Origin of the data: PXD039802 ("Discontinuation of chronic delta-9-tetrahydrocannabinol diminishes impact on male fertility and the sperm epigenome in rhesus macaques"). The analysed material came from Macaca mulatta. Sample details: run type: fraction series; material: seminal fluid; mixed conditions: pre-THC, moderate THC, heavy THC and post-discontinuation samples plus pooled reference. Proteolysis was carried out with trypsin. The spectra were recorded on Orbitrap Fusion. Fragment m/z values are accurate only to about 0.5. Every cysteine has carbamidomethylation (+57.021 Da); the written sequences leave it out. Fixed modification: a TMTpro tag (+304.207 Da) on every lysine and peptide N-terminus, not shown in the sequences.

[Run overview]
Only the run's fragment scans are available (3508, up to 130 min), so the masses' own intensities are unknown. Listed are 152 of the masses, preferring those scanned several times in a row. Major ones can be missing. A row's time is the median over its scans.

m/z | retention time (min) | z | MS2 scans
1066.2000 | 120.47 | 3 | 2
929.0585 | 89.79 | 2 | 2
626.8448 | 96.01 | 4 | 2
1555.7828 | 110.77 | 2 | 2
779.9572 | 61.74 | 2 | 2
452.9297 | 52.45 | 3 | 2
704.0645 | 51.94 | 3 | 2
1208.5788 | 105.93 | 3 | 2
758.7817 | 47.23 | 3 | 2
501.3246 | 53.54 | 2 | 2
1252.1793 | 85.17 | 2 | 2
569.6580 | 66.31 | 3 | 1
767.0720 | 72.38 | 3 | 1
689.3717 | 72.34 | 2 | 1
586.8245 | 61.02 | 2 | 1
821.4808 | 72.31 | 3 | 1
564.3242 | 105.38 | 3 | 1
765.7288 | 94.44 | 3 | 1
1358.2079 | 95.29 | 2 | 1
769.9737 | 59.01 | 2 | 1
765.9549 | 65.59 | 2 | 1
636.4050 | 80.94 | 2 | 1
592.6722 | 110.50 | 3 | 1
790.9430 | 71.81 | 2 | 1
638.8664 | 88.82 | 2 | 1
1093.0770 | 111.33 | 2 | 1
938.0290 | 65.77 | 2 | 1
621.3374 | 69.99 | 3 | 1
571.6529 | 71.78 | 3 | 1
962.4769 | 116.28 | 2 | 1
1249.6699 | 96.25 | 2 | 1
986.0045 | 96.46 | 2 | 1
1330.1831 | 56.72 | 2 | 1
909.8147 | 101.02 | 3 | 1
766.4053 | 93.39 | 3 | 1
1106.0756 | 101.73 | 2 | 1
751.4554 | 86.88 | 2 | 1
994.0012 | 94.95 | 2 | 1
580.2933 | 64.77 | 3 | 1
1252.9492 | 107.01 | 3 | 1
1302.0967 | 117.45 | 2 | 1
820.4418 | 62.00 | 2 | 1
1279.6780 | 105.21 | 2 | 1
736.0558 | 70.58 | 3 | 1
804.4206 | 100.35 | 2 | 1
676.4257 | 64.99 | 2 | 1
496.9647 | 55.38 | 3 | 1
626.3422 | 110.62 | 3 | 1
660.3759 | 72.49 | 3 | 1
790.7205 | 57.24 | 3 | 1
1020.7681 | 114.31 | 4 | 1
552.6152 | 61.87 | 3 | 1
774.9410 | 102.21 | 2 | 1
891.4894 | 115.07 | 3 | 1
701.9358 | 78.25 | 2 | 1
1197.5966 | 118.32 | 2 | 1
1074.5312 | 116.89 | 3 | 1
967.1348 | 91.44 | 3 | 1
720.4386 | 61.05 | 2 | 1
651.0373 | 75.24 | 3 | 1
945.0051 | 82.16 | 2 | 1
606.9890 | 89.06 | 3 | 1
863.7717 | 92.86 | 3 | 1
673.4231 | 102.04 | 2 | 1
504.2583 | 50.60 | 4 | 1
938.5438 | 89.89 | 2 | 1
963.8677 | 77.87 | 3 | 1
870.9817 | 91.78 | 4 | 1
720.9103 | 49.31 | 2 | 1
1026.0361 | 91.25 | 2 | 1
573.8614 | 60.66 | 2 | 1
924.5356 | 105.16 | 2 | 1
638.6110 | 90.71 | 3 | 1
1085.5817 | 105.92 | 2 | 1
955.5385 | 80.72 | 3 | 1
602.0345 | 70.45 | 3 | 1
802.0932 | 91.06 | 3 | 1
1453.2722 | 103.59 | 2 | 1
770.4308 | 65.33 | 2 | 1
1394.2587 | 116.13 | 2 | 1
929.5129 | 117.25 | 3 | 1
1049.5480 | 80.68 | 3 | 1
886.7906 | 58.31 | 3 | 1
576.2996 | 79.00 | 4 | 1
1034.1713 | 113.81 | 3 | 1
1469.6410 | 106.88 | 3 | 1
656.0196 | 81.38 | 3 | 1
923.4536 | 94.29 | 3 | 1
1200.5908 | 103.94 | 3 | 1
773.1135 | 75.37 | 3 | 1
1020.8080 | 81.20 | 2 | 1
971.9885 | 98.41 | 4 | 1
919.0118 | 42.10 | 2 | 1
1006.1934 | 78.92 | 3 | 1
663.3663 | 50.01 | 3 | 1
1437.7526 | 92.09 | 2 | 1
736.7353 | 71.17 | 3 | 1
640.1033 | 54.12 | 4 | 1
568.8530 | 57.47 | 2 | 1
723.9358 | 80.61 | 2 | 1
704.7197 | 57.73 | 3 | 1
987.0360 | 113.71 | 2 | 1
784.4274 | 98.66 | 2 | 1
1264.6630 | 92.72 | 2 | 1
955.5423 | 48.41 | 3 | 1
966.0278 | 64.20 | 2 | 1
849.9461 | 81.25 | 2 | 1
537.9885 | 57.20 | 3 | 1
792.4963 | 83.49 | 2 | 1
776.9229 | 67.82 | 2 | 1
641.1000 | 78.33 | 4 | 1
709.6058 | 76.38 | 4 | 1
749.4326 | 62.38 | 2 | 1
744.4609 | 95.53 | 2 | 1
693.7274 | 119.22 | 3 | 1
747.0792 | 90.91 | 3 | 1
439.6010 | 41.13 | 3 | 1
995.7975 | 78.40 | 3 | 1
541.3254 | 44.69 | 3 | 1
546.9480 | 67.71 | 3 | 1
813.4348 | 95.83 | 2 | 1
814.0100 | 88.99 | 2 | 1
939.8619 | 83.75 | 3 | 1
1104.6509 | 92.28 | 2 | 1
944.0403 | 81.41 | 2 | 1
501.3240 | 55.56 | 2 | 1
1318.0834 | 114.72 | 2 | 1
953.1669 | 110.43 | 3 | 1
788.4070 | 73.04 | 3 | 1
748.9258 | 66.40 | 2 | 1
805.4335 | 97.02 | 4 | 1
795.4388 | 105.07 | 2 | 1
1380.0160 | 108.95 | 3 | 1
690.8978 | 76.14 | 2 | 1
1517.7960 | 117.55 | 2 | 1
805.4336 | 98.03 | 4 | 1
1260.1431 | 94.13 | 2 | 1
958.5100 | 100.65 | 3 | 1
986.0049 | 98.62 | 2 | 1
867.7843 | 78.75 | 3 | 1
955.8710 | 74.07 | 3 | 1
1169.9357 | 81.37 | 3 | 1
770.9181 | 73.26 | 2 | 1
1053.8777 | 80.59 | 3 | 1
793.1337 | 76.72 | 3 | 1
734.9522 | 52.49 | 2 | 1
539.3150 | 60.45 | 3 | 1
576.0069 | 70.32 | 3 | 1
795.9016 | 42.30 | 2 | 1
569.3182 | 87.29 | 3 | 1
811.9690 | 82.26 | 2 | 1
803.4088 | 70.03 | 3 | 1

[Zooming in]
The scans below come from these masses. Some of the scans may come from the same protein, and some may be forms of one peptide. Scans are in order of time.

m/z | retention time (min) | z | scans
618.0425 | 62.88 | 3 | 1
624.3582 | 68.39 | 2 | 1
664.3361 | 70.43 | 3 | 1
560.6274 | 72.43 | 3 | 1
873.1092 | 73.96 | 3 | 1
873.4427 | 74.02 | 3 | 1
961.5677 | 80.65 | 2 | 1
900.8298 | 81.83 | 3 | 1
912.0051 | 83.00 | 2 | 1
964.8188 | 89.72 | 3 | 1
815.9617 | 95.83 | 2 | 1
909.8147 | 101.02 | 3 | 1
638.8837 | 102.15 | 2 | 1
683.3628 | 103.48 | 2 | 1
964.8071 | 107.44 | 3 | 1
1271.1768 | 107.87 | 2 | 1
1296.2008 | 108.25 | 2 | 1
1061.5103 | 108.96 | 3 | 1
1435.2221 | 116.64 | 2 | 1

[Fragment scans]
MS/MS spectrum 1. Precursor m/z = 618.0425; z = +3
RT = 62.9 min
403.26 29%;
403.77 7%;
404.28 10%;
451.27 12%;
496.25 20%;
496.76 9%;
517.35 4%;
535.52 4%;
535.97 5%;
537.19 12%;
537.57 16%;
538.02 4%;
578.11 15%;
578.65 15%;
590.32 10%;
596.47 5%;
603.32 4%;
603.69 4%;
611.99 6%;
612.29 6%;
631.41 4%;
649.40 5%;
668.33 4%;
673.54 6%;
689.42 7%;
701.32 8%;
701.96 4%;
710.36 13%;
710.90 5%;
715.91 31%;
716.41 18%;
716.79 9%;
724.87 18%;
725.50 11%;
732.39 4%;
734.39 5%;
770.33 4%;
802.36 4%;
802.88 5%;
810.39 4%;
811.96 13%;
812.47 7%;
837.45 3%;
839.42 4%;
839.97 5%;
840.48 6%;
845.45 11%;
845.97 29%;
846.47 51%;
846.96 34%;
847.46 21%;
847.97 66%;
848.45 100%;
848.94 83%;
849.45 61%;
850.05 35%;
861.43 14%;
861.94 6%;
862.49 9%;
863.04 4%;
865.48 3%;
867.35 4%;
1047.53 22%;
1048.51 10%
Leading candidate: VLNTEADVVRK
Confidence: 0.99
Peak labels: {"y4^2": 403.26, "y1": 451.27, "y6^2": 496.25, "b2": 517.35, "y2-NH3": 590.32, "b3": 631.41, "y9^2": 668.33, "y3-NH3": 689.42, "b10^2": 701.32, "y10^2": 724.87, "b4": 732.39, "b5": 861.43, "b7": 1047.53, "b7 13C": 1048.51}

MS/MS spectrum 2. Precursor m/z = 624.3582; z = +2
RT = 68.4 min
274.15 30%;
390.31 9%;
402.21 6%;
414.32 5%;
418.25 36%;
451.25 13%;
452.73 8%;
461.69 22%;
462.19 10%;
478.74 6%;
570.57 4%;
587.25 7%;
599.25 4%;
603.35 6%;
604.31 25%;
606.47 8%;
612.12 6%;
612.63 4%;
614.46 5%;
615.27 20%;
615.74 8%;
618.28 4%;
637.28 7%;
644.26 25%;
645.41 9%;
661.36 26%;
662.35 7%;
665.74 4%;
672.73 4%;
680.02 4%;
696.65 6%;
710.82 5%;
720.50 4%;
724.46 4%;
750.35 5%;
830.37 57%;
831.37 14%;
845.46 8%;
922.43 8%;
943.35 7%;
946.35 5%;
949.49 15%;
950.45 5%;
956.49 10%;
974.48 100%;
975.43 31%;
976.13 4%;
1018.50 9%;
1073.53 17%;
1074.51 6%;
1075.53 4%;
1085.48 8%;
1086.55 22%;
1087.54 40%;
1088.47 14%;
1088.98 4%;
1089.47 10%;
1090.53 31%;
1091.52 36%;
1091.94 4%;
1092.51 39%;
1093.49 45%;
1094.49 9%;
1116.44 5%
Leading candidate: LWGPSEVR
Confidence: 0.99
Peak labels: {"y2": 274.15, "a1": 390.31, "b1": 418.25, "y5": 587.25, "b2": 604.31, "prec-H2O^2": 615.27, "y6": 644.26, "y6 13C": 645.41, "b3": 661.36, "b3 13C": 662.35, "y7": 830.37, "y7 13C": 831.37, "b5": 845.46, "b6-H2O": 956.49, "b6": 974.48, "b6 13C": 975.43, "b7": 1073.53, "b7 13C": 1074.51}

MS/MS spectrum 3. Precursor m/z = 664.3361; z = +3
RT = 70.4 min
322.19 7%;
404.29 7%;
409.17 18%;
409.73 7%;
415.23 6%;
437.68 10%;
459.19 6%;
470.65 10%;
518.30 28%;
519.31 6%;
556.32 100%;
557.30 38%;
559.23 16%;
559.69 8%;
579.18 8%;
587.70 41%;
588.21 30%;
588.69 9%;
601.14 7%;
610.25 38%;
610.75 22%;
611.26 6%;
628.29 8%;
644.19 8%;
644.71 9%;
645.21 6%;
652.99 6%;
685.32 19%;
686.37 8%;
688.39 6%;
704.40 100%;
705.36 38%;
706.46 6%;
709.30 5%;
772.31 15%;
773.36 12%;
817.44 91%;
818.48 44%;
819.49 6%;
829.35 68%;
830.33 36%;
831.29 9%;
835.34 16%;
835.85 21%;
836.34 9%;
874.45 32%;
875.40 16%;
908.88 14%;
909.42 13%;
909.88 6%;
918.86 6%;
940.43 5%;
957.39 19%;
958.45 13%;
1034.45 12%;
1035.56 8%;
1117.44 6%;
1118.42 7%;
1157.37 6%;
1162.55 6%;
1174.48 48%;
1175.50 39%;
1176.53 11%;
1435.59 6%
Leading candidate: VNWIGCQGSEPHFR
Confidence: 0.99
Peak labels: {"y2": 322.19, "b1": 404.29, "b4^2": 409.17, "y7^2": 415.23, "b5^2": 437.68, "y3": 459.19, "y8-NH3^2 or y8-H2O^2": 470.65, "b2": 518.30, "b2 13C": 519.31, "y4": 556.32, "y4 13C": 557.30, "y9^2": 559.23, "y10-NH3^2 or y10-H2O^2": 579.18, "y10^2": 587.70, "b8^2": 610.25, "y11^2": 644.19, "y5": 685.32, "b3": 704.40, "b3 13C": 705.36, "b10-H2O^2": 709.30, "y6": 772.31, "b4": 817.44, "b4 13C": 818.48, "y7": 829.35, "y7 13C": 830.33, "b12^2": 835.85, "b5": 874.45, "b5 13C": 875.40, "b13^2": 908.88, "y8-NH3": 940.43, "y8": 957.39, "y8 13C": 958.45, "b6": 1034.45, "b6 13C": 1035.56, "y9": 1117.44, "b7": 1162.55, "y10": 1174.48, "y10 13C": 1175.50, "b10": 1435.59}

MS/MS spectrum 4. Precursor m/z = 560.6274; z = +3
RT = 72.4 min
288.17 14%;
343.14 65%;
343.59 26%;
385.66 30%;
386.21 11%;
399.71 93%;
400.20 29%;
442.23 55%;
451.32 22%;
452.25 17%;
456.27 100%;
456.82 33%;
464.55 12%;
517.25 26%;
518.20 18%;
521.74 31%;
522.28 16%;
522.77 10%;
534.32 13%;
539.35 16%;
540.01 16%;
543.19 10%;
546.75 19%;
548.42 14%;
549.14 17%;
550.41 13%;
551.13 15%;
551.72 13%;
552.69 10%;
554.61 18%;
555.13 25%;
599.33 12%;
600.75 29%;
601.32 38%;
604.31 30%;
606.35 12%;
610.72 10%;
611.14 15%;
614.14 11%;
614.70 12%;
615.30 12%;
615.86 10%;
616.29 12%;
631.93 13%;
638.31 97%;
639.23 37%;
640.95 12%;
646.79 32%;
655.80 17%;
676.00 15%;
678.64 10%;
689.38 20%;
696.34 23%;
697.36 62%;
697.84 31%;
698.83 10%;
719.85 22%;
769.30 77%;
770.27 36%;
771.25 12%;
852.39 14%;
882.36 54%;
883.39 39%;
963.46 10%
Leading candidate: HQDILMWNYR
Confidence: 0.99
Peak labels: {"b3^2": 343.14, "b4^2": 399.71, "b5^2": 456.27, "b6^2": 521.74, "b7^2": 614.70, "y4": 638.31, "y4 13C": 639.23, "y5": 769.30, "y5 13C": 770.27, "y6": 882.36, "y6 13C": 883.39}

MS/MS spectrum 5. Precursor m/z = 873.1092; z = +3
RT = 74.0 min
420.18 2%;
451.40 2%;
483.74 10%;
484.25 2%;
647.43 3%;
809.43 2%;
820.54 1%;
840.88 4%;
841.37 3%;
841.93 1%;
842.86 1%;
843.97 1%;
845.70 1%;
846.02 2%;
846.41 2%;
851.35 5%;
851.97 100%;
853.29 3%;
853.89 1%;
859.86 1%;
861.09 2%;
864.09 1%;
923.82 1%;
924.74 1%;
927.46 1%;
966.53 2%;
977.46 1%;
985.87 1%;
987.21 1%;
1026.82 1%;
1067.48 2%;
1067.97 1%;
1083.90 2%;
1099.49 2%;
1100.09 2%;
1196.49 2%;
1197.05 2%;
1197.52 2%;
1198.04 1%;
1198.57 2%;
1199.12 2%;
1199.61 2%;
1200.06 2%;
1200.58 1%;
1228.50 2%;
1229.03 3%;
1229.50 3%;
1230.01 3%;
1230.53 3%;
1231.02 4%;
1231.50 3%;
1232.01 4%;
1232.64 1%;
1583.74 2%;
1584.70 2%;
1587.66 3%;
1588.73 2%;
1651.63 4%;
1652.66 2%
Leading candidate: DM(ox)GFQYSCINDYRPVK
Confidence: 0.90
Peak labels: {"y5^2": 483.74, "y3": 647.43, "y15^2": 1099.49, "b11": 1651.63, "b11 13C": 1652.66}

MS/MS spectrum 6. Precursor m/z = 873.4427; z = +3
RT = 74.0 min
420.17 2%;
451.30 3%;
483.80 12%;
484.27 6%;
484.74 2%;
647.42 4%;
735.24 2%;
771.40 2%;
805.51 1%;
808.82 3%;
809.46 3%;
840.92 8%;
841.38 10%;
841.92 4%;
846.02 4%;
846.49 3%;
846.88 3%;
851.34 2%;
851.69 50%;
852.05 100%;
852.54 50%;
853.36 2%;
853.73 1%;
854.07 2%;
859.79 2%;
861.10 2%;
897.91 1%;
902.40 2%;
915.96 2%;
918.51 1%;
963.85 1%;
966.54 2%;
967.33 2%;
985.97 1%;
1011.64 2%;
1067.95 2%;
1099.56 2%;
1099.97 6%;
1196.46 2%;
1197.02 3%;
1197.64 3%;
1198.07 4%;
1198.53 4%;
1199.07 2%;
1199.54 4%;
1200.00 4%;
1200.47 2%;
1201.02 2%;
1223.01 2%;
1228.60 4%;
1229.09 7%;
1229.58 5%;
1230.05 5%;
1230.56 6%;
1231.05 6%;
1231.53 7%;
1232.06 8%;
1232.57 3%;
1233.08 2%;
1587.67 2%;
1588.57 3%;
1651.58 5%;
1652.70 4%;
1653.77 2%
Leading candidate: DM(ox)GFQYSCINDYRPVK isolated at M+1
Confidence: 0.60
Peak labels: {"b1": 420.17, "y1": 451.30, "y5^2": 483.80, "y3": 647.42, "b4": 771.40, "y5": 966.54, "b11": 1651.58, "b11 13C": 1652.70}

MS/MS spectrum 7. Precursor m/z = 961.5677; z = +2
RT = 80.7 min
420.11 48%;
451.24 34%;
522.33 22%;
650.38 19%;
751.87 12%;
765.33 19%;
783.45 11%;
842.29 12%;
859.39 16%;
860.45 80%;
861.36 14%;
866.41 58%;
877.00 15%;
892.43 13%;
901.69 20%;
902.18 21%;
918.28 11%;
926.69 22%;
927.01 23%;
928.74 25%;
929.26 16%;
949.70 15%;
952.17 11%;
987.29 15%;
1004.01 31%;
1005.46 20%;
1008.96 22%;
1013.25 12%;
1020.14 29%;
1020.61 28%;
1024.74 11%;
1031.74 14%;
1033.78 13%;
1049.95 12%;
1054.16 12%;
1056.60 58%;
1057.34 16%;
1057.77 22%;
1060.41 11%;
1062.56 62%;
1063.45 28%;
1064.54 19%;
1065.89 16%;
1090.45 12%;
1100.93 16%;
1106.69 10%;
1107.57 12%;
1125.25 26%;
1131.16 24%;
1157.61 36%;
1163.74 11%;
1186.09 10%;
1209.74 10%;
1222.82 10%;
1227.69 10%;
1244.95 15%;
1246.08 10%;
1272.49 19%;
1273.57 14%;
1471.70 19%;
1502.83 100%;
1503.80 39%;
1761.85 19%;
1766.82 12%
Leading candidate: DPTFTPVPIQAK
Confidence: 0.99
Peak labels: {"b1": 420.11, "y1": 451.24, "y2": 522.33, "y3": 650.38, "y11^2": 751.87, "b4": 765.33, "y5": 860.45, "y5 13C": 861.36, "b5": 866.41, "y7": 1056.60, "b7": 1062.56, "b7 13C": 1063.45, "y8": 1157.61, "b11": 1471.70, "y11": 1502.83, "y11 13C": 1503.80}

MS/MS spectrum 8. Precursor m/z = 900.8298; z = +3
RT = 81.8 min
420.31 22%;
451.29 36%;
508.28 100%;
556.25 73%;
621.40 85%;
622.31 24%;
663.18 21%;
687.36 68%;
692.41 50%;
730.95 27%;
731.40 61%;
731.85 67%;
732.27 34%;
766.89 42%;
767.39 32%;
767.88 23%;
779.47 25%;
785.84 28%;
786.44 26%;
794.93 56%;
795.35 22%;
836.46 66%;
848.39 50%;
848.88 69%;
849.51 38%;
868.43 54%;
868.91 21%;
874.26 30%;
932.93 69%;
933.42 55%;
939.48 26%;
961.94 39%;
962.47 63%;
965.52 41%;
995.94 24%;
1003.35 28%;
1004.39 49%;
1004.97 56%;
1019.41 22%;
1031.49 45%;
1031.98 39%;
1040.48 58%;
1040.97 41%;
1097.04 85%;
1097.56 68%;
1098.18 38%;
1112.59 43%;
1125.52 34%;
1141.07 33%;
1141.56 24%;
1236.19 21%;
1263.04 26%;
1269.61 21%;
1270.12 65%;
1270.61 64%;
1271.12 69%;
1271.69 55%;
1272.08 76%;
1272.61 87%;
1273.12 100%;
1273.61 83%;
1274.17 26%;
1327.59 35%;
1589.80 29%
Leading candidate: DSGKDYVSQFEGSALGK
Confidence: 0.99
Peak labels: {"b1": 420.31, "y1": 451.29, "y2": 508.28, "y3": 621.40, "y3 13C": 622.31, "b7^2": 687.36, "y4": 692.41, "b8^2": 731.40, "y5": 779.47, "b9-H2O^2": 785.84, "b9^2": 794.93, "y6": 836.46, "b10^2": 868.43, "b11^2": 932.93, "b12^2": 961.94, "y7": 965.52, "b13-H2O^2": 995.94, "b13^2": 1004.97, "b14^2": 1040.48, "b15^2": 1097.04, "y8": 1112.59, "b16^2": 1125.52, "y16^2": 1141.07, "y10": 1327.59, "y12": 1589.80}

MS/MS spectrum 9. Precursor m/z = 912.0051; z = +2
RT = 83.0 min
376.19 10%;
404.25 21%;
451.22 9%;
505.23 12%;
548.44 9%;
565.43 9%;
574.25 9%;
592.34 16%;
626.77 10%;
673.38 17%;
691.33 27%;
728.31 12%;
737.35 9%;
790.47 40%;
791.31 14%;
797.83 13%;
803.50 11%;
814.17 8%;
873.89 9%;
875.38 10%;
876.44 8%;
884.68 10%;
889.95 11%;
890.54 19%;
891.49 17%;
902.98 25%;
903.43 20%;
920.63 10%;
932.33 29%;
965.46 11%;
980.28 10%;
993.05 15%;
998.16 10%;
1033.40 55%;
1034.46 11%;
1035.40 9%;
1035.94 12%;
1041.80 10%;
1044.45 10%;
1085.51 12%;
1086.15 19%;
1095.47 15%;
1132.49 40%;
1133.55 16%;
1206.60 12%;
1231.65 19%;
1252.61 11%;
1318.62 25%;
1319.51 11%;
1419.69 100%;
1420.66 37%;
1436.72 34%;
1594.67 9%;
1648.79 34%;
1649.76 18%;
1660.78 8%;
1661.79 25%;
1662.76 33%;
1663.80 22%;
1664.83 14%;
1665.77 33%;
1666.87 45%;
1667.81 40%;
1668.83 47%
Leading candidate: VTSVVTGFNNLPDR
Confidence: 0.99
Peak labels: {"a1": 376.19, "b1": 404.25, "b2": 505.23, "b3-H2O": 574.25, "b3": 592.34, "b4-H2O": 673.38, "b4": 691.33, "y6": 728.31, "b5": 790.47, "b5 13C": 791.31, "y7": 875.38, "b6": 891.49, "prec-H2O^2": 902.98, "y8": 932.33, "y9": 1033.40, "y9 13C": 1034.46, "b8": 1095.47, "y10": 1132.49, "y10 13C": 1133.55, "y11": 1231.65, "y12": 1318.62, "y12 13C": 1319.51, "y13": 1419.69, "y13 13C": 1420.66, "b11": 1436.72, "b13": 1648.79, "b13 13C": 1649.76}

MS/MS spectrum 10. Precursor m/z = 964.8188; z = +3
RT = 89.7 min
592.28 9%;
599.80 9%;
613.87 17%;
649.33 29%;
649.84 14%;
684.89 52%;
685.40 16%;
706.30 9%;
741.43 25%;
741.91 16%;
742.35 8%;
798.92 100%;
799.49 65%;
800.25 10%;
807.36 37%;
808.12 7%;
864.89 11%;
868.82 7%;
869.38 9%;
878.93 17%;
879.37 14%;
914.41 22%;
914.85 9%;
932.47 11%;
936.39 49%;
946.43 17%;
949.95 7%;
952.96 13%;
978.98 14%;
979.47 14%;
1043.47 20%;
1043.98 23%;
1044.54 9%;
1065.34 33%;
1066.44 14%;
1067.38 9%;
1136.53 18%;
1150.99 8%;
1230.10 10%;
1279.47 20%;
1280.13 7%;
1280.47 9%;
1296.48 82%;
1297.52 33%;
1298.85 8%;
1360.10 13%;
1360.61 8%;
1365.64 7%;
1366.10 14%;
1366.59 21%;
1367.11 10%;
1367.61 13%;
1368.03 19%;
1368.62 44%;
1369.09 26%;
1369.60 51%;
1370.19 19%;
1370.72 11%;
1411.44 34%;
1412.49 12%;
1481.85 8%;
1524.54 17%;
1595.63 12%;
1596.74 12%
Leading candidate: AWRPALNLAALDCAEETNSAVCR
Confidence: 0.99
Peak labels: {"y5": 592.28, "b8^2": 613.87, "b10^2": 684.89, "y6 or y12^2": 706.30, "b11^2": 741.43, "y7": 807.36, "b5-NH3": 869.38, "b13^2": 878.93, "b14^2": 914.41, "y8": 936.39, "b15^2": 978.98, "b16^2": 1043.98, "y9": 1065.34, "y9 13C": 1066.44, "y10": 1136.53, "b18^2": 1150.99, "b20^2": 1230.10, "b21^2": 1280.13, "y11": 1296.48, "y11 13C": 1297.52, "b22^2": 1360.10, "b10": 1368.62, "y12": 1411.44, "y12 13C": 1412.49, "b11": 1481.85, "y13": 1524.54, "y14": 1595.63}

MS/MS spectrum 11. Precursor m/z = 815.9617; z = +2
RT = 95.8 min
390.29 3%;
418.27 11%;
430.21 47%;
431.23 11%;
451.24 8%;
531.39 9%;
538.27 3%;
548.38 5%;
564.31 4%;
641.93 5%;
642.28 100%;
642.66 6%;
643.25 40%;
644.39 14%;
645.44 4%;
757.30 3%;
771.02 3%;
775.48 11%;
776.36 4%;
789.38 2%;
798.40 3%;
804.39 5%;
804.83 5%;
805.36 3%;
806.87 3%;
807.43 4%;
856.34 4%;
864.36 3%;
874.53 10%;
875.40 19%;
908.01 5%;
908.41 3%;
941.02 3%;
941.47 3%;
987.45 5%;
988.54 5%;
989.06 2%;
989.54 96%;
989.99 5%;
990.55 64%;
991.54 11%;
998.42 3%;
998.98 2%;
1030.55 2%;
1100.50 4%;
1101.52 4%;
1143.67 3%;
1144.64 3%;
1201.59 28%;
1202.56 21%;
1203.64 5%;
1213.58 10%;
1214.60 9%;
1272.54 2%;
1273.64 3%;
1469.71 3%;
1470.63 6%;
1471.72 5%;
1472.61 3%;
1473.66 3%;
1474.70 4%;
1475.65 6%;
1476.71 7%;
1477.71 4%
Leading candidate: ILLMVDPDAPSR
Confidence: 0.99
Peak labels: {"a1": 390.29, "b1": 418.27, "y4": 430.21, "y4 13C": 431.23, "b2": 531.39, "y6": 642.28, "b3": 644.39, "b3 13C": 645.44, "y7": 757.30, "b4": 775.48, "b4 13C": 776.36, "prec-H2O^2": 806.87, "y8": 856.34, "b5": 874.53, "y9": 987.45, "b6": 989.54, "y10": 1100.50, "b8": 1201.59, "b8 13C": 1202.56, "y11": 1213.58, "y11 13C": 1214.60, "b9": 1272.54}

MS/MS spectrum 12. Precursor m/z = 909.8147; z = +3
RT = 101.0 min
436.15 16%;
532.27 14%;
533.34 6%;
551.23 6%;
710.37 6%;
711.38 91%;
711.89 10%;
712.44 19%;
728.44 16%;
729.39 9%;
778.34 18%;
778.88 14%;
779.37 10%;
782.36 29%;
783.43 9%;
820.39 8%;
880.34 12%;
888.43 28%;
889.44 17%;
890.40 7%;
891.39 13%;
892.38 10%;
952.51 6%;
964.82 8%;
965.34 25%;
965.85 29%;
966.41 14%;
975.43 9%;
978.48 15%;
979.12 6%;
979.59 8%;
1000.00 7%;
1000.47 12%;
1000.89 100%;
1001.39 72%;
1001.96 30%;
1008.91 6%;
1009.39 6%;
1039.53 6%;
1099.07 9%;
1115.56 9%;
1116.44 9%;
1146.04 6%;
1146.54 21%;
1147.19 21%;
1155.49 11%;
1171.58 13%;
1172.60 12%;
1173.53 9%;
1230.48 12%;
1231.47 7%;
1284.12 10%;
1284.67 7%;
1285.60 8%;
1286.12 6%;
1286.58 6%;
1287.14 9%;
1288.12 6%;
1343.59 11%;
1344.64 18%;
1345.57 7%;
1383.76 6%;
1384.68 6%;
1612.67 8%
Leading candidate: INPVCPADLVIDHSIQVDFNR isolated at M+1
Confidence: 0.55
Runners-up: INPVCPADLVIDHSIQ(deam)VDFNR (0.05); IN(deam)PVCPADLVIDHSIQVDFNR (0.05)
Peak labels under the best match: {"y3": 436.15, "b2": 532.27, "b2 13C": 533.34, "y4": 551.23, "b4-H2O": 710.37, "b4-NH3": 711.38, "b4": 728.44, "b4 13C": 729.39, "y6": 778.34, "y13^2": 778.88, "b5": 888.43, "b5 13C": 889.44, "y7": 891.39, "b15^2": 975.43, "y8": 978.48, "y17^2": 1000.47, "y9": 1115.56, "y20^2": 1155.49, "b8": 1171.58, "b8 13C": 1172.60, "y10": 1230.48, "y10 13C": 1231.47, "b9": 1284.67, "y11": 1343.59, "b10": 1383.76, "b10 13C": 1384.68}

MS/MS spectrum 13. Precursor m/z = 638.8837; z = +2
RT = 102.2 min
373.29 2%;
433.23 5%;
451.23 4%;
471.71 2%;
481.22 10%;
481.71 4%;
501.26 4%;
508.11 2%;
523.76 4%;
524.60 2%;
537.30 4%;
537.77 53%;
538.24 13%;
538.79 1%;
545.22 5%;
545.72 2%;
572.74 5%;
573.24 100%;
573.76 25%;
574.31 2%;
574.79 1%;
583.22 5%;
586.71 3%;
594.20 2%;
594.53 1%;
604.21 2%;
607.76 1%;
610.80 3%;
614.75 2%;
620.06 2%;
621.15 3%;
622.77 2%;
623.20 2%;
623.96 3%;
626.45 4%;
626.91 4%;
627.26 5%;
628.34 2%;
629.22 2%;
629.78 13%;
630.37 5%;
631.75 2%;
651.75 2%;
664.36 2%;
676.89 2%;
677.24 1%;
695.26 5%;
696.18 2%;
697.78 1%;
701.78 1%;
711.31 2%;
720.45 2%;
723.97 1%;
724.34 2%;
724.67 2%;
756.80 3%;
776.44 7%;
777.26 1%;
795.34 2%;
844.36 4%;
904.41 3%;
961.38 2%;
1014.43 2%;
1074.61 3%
Leading candidate: QPFVQGLAL
Confidence: 0.85
Peak labels: {"b1": 433.23, "y5": 501.26, "y6-NH3": 583.22, "prec-H2O^2": 629.78, "b4": 776.44, "b4 13C": 777.26, "y8": 844.36, "b5": 904.41, "b6": 961.38, "b7": 1074.61}

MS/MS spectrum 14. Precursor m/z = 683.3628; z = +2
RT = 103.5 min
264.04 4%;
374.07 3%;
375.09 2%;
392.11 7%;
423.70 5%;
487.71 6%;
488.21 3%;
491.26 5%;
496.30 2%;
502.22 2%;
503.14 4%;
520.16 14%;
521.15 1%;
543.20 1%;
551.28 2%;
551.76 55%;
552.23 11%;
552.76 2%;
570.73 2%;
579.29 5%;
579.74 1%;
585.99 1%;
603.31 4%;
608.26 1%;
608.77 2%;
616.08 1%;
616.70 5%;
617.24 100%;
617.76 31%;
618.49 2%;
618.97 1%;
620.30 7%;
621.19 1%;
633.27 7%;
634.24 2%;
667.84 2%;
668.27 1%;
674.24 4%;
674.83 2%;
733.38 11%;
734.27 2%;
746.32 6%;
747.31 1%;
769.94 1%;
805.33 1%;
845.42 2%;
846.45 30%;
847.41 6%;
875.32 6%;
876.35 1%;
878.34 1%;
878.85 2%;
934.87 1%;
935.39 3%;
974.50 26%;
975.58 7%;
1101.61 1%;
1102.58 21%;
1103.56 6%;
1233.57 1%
Leading candidate: WELLQQMN
Confidence: 0.99
Peak labels: {"y2": 264.04, "y3-H2O": 374.07, "y3": 392.11, "b1": 491.26, "y4-H2O": 502.22, "y4-NH3": 503.14, "y4": 520.16, "y4 13C": 521.15, "b2": 620.30, "b2 13C": 621.19, "y5": 633.27, "y5 13C": 634.24, "prec-H2O^2": 674.24, "b3": 733.38, "b3 13C": 734.27, "y6": 746.32, "y6 13C": 747.31, "b4": 846.45, "b4 13C": 847.41, "y7": 875.32, "y7 13C": 876.35, "b5": 974.50, "b5 13C": 975.58, "b6": 1102.58, "b6 13C": 1103.56, "b7": 1233.57}

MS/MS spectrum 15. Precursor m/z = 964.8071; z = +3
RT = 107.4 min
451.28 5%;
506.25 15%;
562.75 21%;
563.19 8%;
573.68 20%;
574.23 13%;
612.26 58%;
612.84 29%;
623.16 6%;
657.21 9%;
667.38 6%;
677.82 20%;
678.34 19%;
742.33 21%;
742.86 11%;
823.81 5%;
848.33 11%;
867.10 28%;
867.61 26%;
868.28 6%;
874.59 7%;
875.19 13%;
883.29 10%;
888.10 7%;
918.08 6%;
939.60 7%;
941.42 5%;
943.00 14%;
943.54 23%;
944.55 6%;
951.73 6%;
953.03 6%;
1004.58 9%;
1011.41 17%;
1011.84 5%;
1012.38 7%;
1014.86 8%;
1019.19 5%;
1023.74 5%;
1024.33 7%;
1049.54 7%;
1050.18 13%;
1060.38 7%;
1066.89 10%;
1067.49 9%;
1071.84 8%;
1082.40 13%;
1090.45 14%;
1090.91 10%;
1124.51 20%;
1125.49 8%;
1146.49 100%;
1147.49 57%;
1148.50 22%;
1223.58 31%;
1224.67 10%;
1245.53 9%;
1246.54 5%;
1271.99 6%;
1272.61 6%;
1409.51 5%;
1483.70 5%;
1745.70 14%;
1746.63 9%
Leading candidate: DNSNLYLVMEYVPGGEM(ox)FSHLR isolated at M+1
Confidence: 0.90
Peak labels: {"a2": 506.25, "b7^2": 562.75, "y10^2": 573.68, "b8^2": 612.26, "y11^2": 623.16, "b9^2": 677.82, "b10^2": 742.33, "b11^2": 823.81, "b5": 848.33, "b6": 1011.41, "y9": 1049.54, "b7": 1124.51, "b7 13C": 1125.49, "y10": 1146.49, "y10 13C": 1147.49, "b8": 1223.58, "b8 13C": 1224.67, "y11": 1245.53, "y11 13C": 1246.54, "b10": 1483.70, "b12": 1745.70, "b12 13C": 1746.63}

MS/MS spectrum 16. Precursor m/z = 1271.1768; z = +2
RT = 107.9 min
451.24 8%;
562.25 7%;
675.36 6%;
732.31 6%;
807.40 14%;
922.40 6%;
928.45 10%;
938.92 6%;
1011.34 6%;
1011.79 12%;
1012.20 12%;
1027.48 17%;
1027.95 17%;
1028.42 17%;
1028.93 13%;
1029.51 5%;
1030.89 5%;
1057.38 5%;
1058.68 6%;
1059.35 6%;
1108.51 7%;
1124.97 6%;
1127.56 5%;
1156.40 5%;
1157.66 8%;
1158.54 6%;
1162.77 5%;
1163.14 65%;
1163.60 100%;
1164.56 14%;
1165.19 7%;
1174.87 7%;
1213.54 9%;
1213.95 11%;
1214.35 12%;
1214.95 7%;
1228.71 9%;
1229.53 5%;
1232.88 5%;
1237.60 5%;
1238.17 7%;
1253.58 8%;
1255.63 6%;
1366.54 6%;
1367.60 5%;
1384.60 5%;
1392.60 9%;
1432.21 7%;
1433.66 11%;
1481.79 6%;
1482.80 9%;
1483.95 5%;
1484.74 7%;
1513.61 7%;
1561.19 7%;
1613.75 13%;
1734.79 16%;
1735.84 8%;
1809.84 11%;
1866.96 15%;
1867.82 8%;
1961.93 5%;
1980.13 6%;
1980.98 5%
Leading candidate: EQLGPVTQEFWDNLEK
Confidence: 0.99
Peak labels: {"y1": 451.24, "b4": 732.31, "y4": 807.40, "y5": 922.40, "b6": 928.45, "b7": 1029.51, "y6": 1108.51, "b8": 1157.66, "b8 13C": 1158.54, "y7-H2O": 1237.60, "y7": 1255.63, "y8-H2O": 1366.54, "y8": 1384.60, "b10": 1433.66, "y10": 1613.75, "b12": 1734.79, "b12 13C": 1735.84, "y12": 1809.84, "y13": 1866.96, "y13 13C": 1867.82}

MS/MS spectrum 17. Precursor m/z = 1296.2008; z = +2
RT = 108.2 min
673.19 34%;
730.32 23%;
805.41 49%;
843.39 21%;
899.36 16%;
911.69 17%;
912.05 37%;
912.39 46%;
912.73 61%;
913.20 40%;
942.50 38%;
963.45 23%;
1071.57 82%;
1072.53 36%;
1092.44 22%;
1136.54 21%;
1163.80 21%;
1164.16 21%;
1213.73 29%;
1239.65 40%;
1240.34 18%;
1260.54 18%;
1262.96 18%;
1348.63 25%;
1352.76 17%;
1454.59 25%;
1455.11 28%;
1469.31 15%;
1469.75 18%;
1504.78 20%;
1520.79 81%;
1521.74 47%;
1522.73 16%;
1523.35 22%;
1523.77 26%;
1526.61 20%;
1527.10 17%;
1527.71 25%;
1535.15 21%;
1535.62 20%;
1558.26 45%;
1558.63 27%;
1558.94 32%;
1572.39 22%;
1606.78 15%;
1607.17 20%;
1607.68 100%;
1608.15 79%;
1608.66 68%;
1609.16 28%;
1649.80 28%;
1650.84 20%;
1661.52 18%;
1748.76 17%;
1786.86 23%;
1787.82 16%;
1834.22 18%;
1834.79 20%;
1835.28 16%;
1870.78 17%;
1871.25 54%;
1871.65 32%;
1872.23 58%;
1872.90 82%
Leading candidate: DFYIVEPLAFEGTPEQK
Confidence: 0.99
Peak labels: {"b3": 730.32, "y4": 805.41, "b4": 843.39, "b5": 942.50, "y6": 963.45, "b6": 1071.57, "b6 13C": 1072.53, "y7": 1092.44, "y8": 1239.65, "b9": 1352.76, "y11": 1520.79, "y11 13C": 1521.74, "y12": 1649.80, "y12 13C": 1650.84, "b13": 1786.86, "b13 13C": 1787.82}

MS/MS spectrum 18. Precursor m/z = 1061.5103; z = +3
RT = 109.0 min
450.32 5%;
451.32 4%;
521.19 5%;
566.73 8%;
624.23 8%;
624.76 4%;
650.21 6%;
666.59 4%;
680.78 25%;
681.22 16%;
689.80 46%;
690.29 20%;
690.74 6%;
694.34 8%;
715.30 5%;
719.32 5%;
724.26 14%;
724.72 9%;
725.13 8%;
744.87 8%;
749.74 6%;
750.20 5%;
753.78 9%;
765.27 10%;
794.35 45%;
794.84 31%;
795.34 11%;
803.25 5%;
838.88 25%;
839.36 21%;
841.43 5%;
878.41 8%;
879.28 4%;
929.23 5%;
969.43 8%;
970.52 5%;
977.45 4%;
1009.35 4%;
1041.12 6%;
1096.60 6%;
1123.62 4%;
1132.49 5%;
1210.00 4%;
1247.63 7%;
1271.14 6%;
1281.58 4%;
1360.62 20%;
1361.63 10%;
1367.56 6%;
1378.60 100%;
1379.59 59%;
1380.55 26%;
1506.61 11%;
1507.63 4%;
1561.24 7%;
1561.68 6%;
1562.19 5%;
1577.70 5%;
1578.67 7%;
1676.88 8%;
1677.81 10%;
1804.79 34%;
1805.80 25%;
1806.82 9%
Leading candidate: NFQFQYDISSAAQPGCSVLDEAFQR
Confidence: 0.99
Peak labels: {"y3": 450.32, "y4": 521.19, "b7^2": 624.23, "y5": 650.21, "y12-H2O^2 or b8^2": 680.78, "y12^2": 689.80, "b3": 694.34, "b9^2": 724.26, "y13-H2O^2": 744.87, "y13^2": 753.78, "y6": 765.27, "b12^2": 838.88, "b4": 841.43, "y7": 878.41, "y7 13C": 879.28, "b5": 969.43, "b5 13C": 970.52, "y8": 977.45, "b6": 1132.49, "b7": 1247.63, "y11": 1281.58, "b8": 1360.62, "b8 13C": 1361.63, "y12": 1378.60, "y12 13C": 1379.59, "y13": 1506.61, "y13 13C": 1507.63, "y14": 1577.70, "b12": 1676.88, "b12 13C": 1677.81, "b13": 1804.79, "b13 13C": 1805.80}

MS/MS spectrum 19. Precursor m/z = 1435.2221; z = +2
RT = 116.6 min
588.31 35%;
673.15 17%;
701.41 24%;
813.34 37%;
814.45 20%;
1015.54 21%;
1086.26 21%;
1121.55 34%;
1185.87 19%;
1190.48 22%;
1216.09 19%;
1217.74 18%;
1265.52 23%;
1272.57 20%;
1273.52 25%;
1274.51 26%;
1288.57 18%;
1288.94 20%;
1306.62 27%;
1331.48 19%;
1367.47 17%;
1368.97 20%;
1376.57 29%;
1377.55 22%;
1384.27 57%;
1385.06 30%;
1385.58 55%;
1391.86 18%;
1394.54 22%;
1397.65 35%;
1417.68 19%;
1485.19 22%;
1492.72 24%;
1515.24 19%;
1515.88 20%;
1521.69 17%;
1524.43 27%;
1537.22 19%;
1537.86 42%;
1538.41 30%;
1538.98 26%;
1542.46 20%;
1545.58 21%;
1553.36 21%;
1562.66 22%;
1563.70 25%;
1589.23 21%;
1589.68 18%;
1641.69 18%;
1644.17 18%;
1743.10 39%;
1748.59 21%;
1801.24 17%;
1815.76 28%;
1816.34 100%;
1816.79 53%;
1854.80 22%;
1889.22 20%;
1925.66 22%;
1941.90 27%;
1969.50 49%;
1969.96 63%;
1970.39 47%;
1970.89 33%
Leading candidate: ALVIGGEACMWGEYVDNTNLVPR isolated at M+1
Confidence: 0.70
Peak labels: {"b3": 588.31, "b4": 701.41, "y7": 813.34, "y7 13C": 814.45, "b8": 1015.54, "y10": 1190.48, "b10-H2O": 1288.57, "b10": 1306.62, "y12": 1376.57, "y12 13C": 1377.55, "b11": 1492.72, "y13-NH3": 1545.58, "y13": 1562.66, "y13 13C": 1563.70}

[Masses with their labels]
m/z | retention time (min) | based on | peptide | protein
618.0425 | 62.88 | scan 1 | VLNTEADVVRK | QSOX1
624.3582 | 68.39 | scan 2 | LWGPSEVR | QSOX1
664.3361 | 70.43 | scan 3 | VNWIGCQGSEPHFR | QSOX1
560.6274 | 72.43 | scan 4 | HQDILMWNYR | B3GNT2
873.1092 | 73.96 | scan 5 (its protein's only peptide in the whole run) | DM(ox)GFQYSCINDYRPVK | BST1 (rests on one peptide)
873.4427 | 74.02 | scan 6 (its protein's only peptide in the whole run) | DM(ox)GFQYSCINDYRPVK isolated at M+1 (uncertain) | BST1, if the peptide is right (rests on one peptide)
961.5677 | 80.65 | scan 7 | DPTFTPVPIQAK | AGT
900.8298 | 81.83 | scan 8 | DSGKDYVSQFEGSALGK | APOA1
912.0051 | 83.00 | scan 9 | VTSVVTGFNNLPDR | B3GNT2
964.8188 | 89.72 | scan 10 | AWRPALNLAALDCAEETNSAVCR | QSOX1
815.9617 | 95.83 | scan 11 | ILLMVDPDAPSR | PEBP4
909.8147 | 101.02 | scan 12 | INPVCPADLVIDHSIQVDFNR isolated at M+1 (uncertain) | Cytoplasmic aconitate hydratase (G7NFP3), if the peptide is right
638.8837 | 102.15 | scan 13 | QPFVQGLAL | AGT
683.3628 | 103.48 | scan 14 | WELLQQMN | KRT2 of Homo sapiens (or a close relative), a contaminant
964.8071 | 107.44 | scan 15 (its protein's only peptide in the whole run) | DNSNLYLVMEYVPGGEM(ox)FSHLR isolated at M+1 | a variant or close relative of PRKACA (rests on one peptide)
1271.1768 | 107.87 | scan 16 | EQLGPVTQEFWDNLEK | APOA1
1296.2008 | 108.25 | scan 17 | DFYIVEPLAFEGTPEQK | HEXA
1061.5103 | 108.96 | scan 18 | NFQFQYDISSAAQPGCSVLDEAFQR | HEXA
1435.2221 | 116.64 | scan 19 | ALVIGGEACMWGEYVDNTNLVPR isolated at M+1 (uncertain) | HEXA, if the peptide is right

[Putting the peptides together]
- Scans 1, 2, 3 and 10: 4 peptides of Sulfhydryl oxidase (QSOX1, H9YYW9). These scans cover residues 89-111, 218-228, 388-401 and 662-669 of its 747 residues.
- Scans 4 and 9: 2 peptides of Hexosyltransferase (B3GNT2, F7AT08). These scans cover residues 102-115 and 205-214 of its 397 residues.
- Scans 7 and 13: 2 peptides of Angiotensinogen (AGT, G7MFR4). These scans cover residues 64-75 and 221-229 of its 485 residues.
- Scans 8 and 16: 2 peptides of Apolipoprotein A-I (APOA1, F7FQM7). These scans cover residues 48-64 and 86-101 of its 267 residues.
- Scans 17 and 18: 2 peptides of Beta-hexosaminidase (HEXA, F7GQ07). These scans cover residues 43-67 and 433-449 of its 554 residues. Scan 19 may belong here too.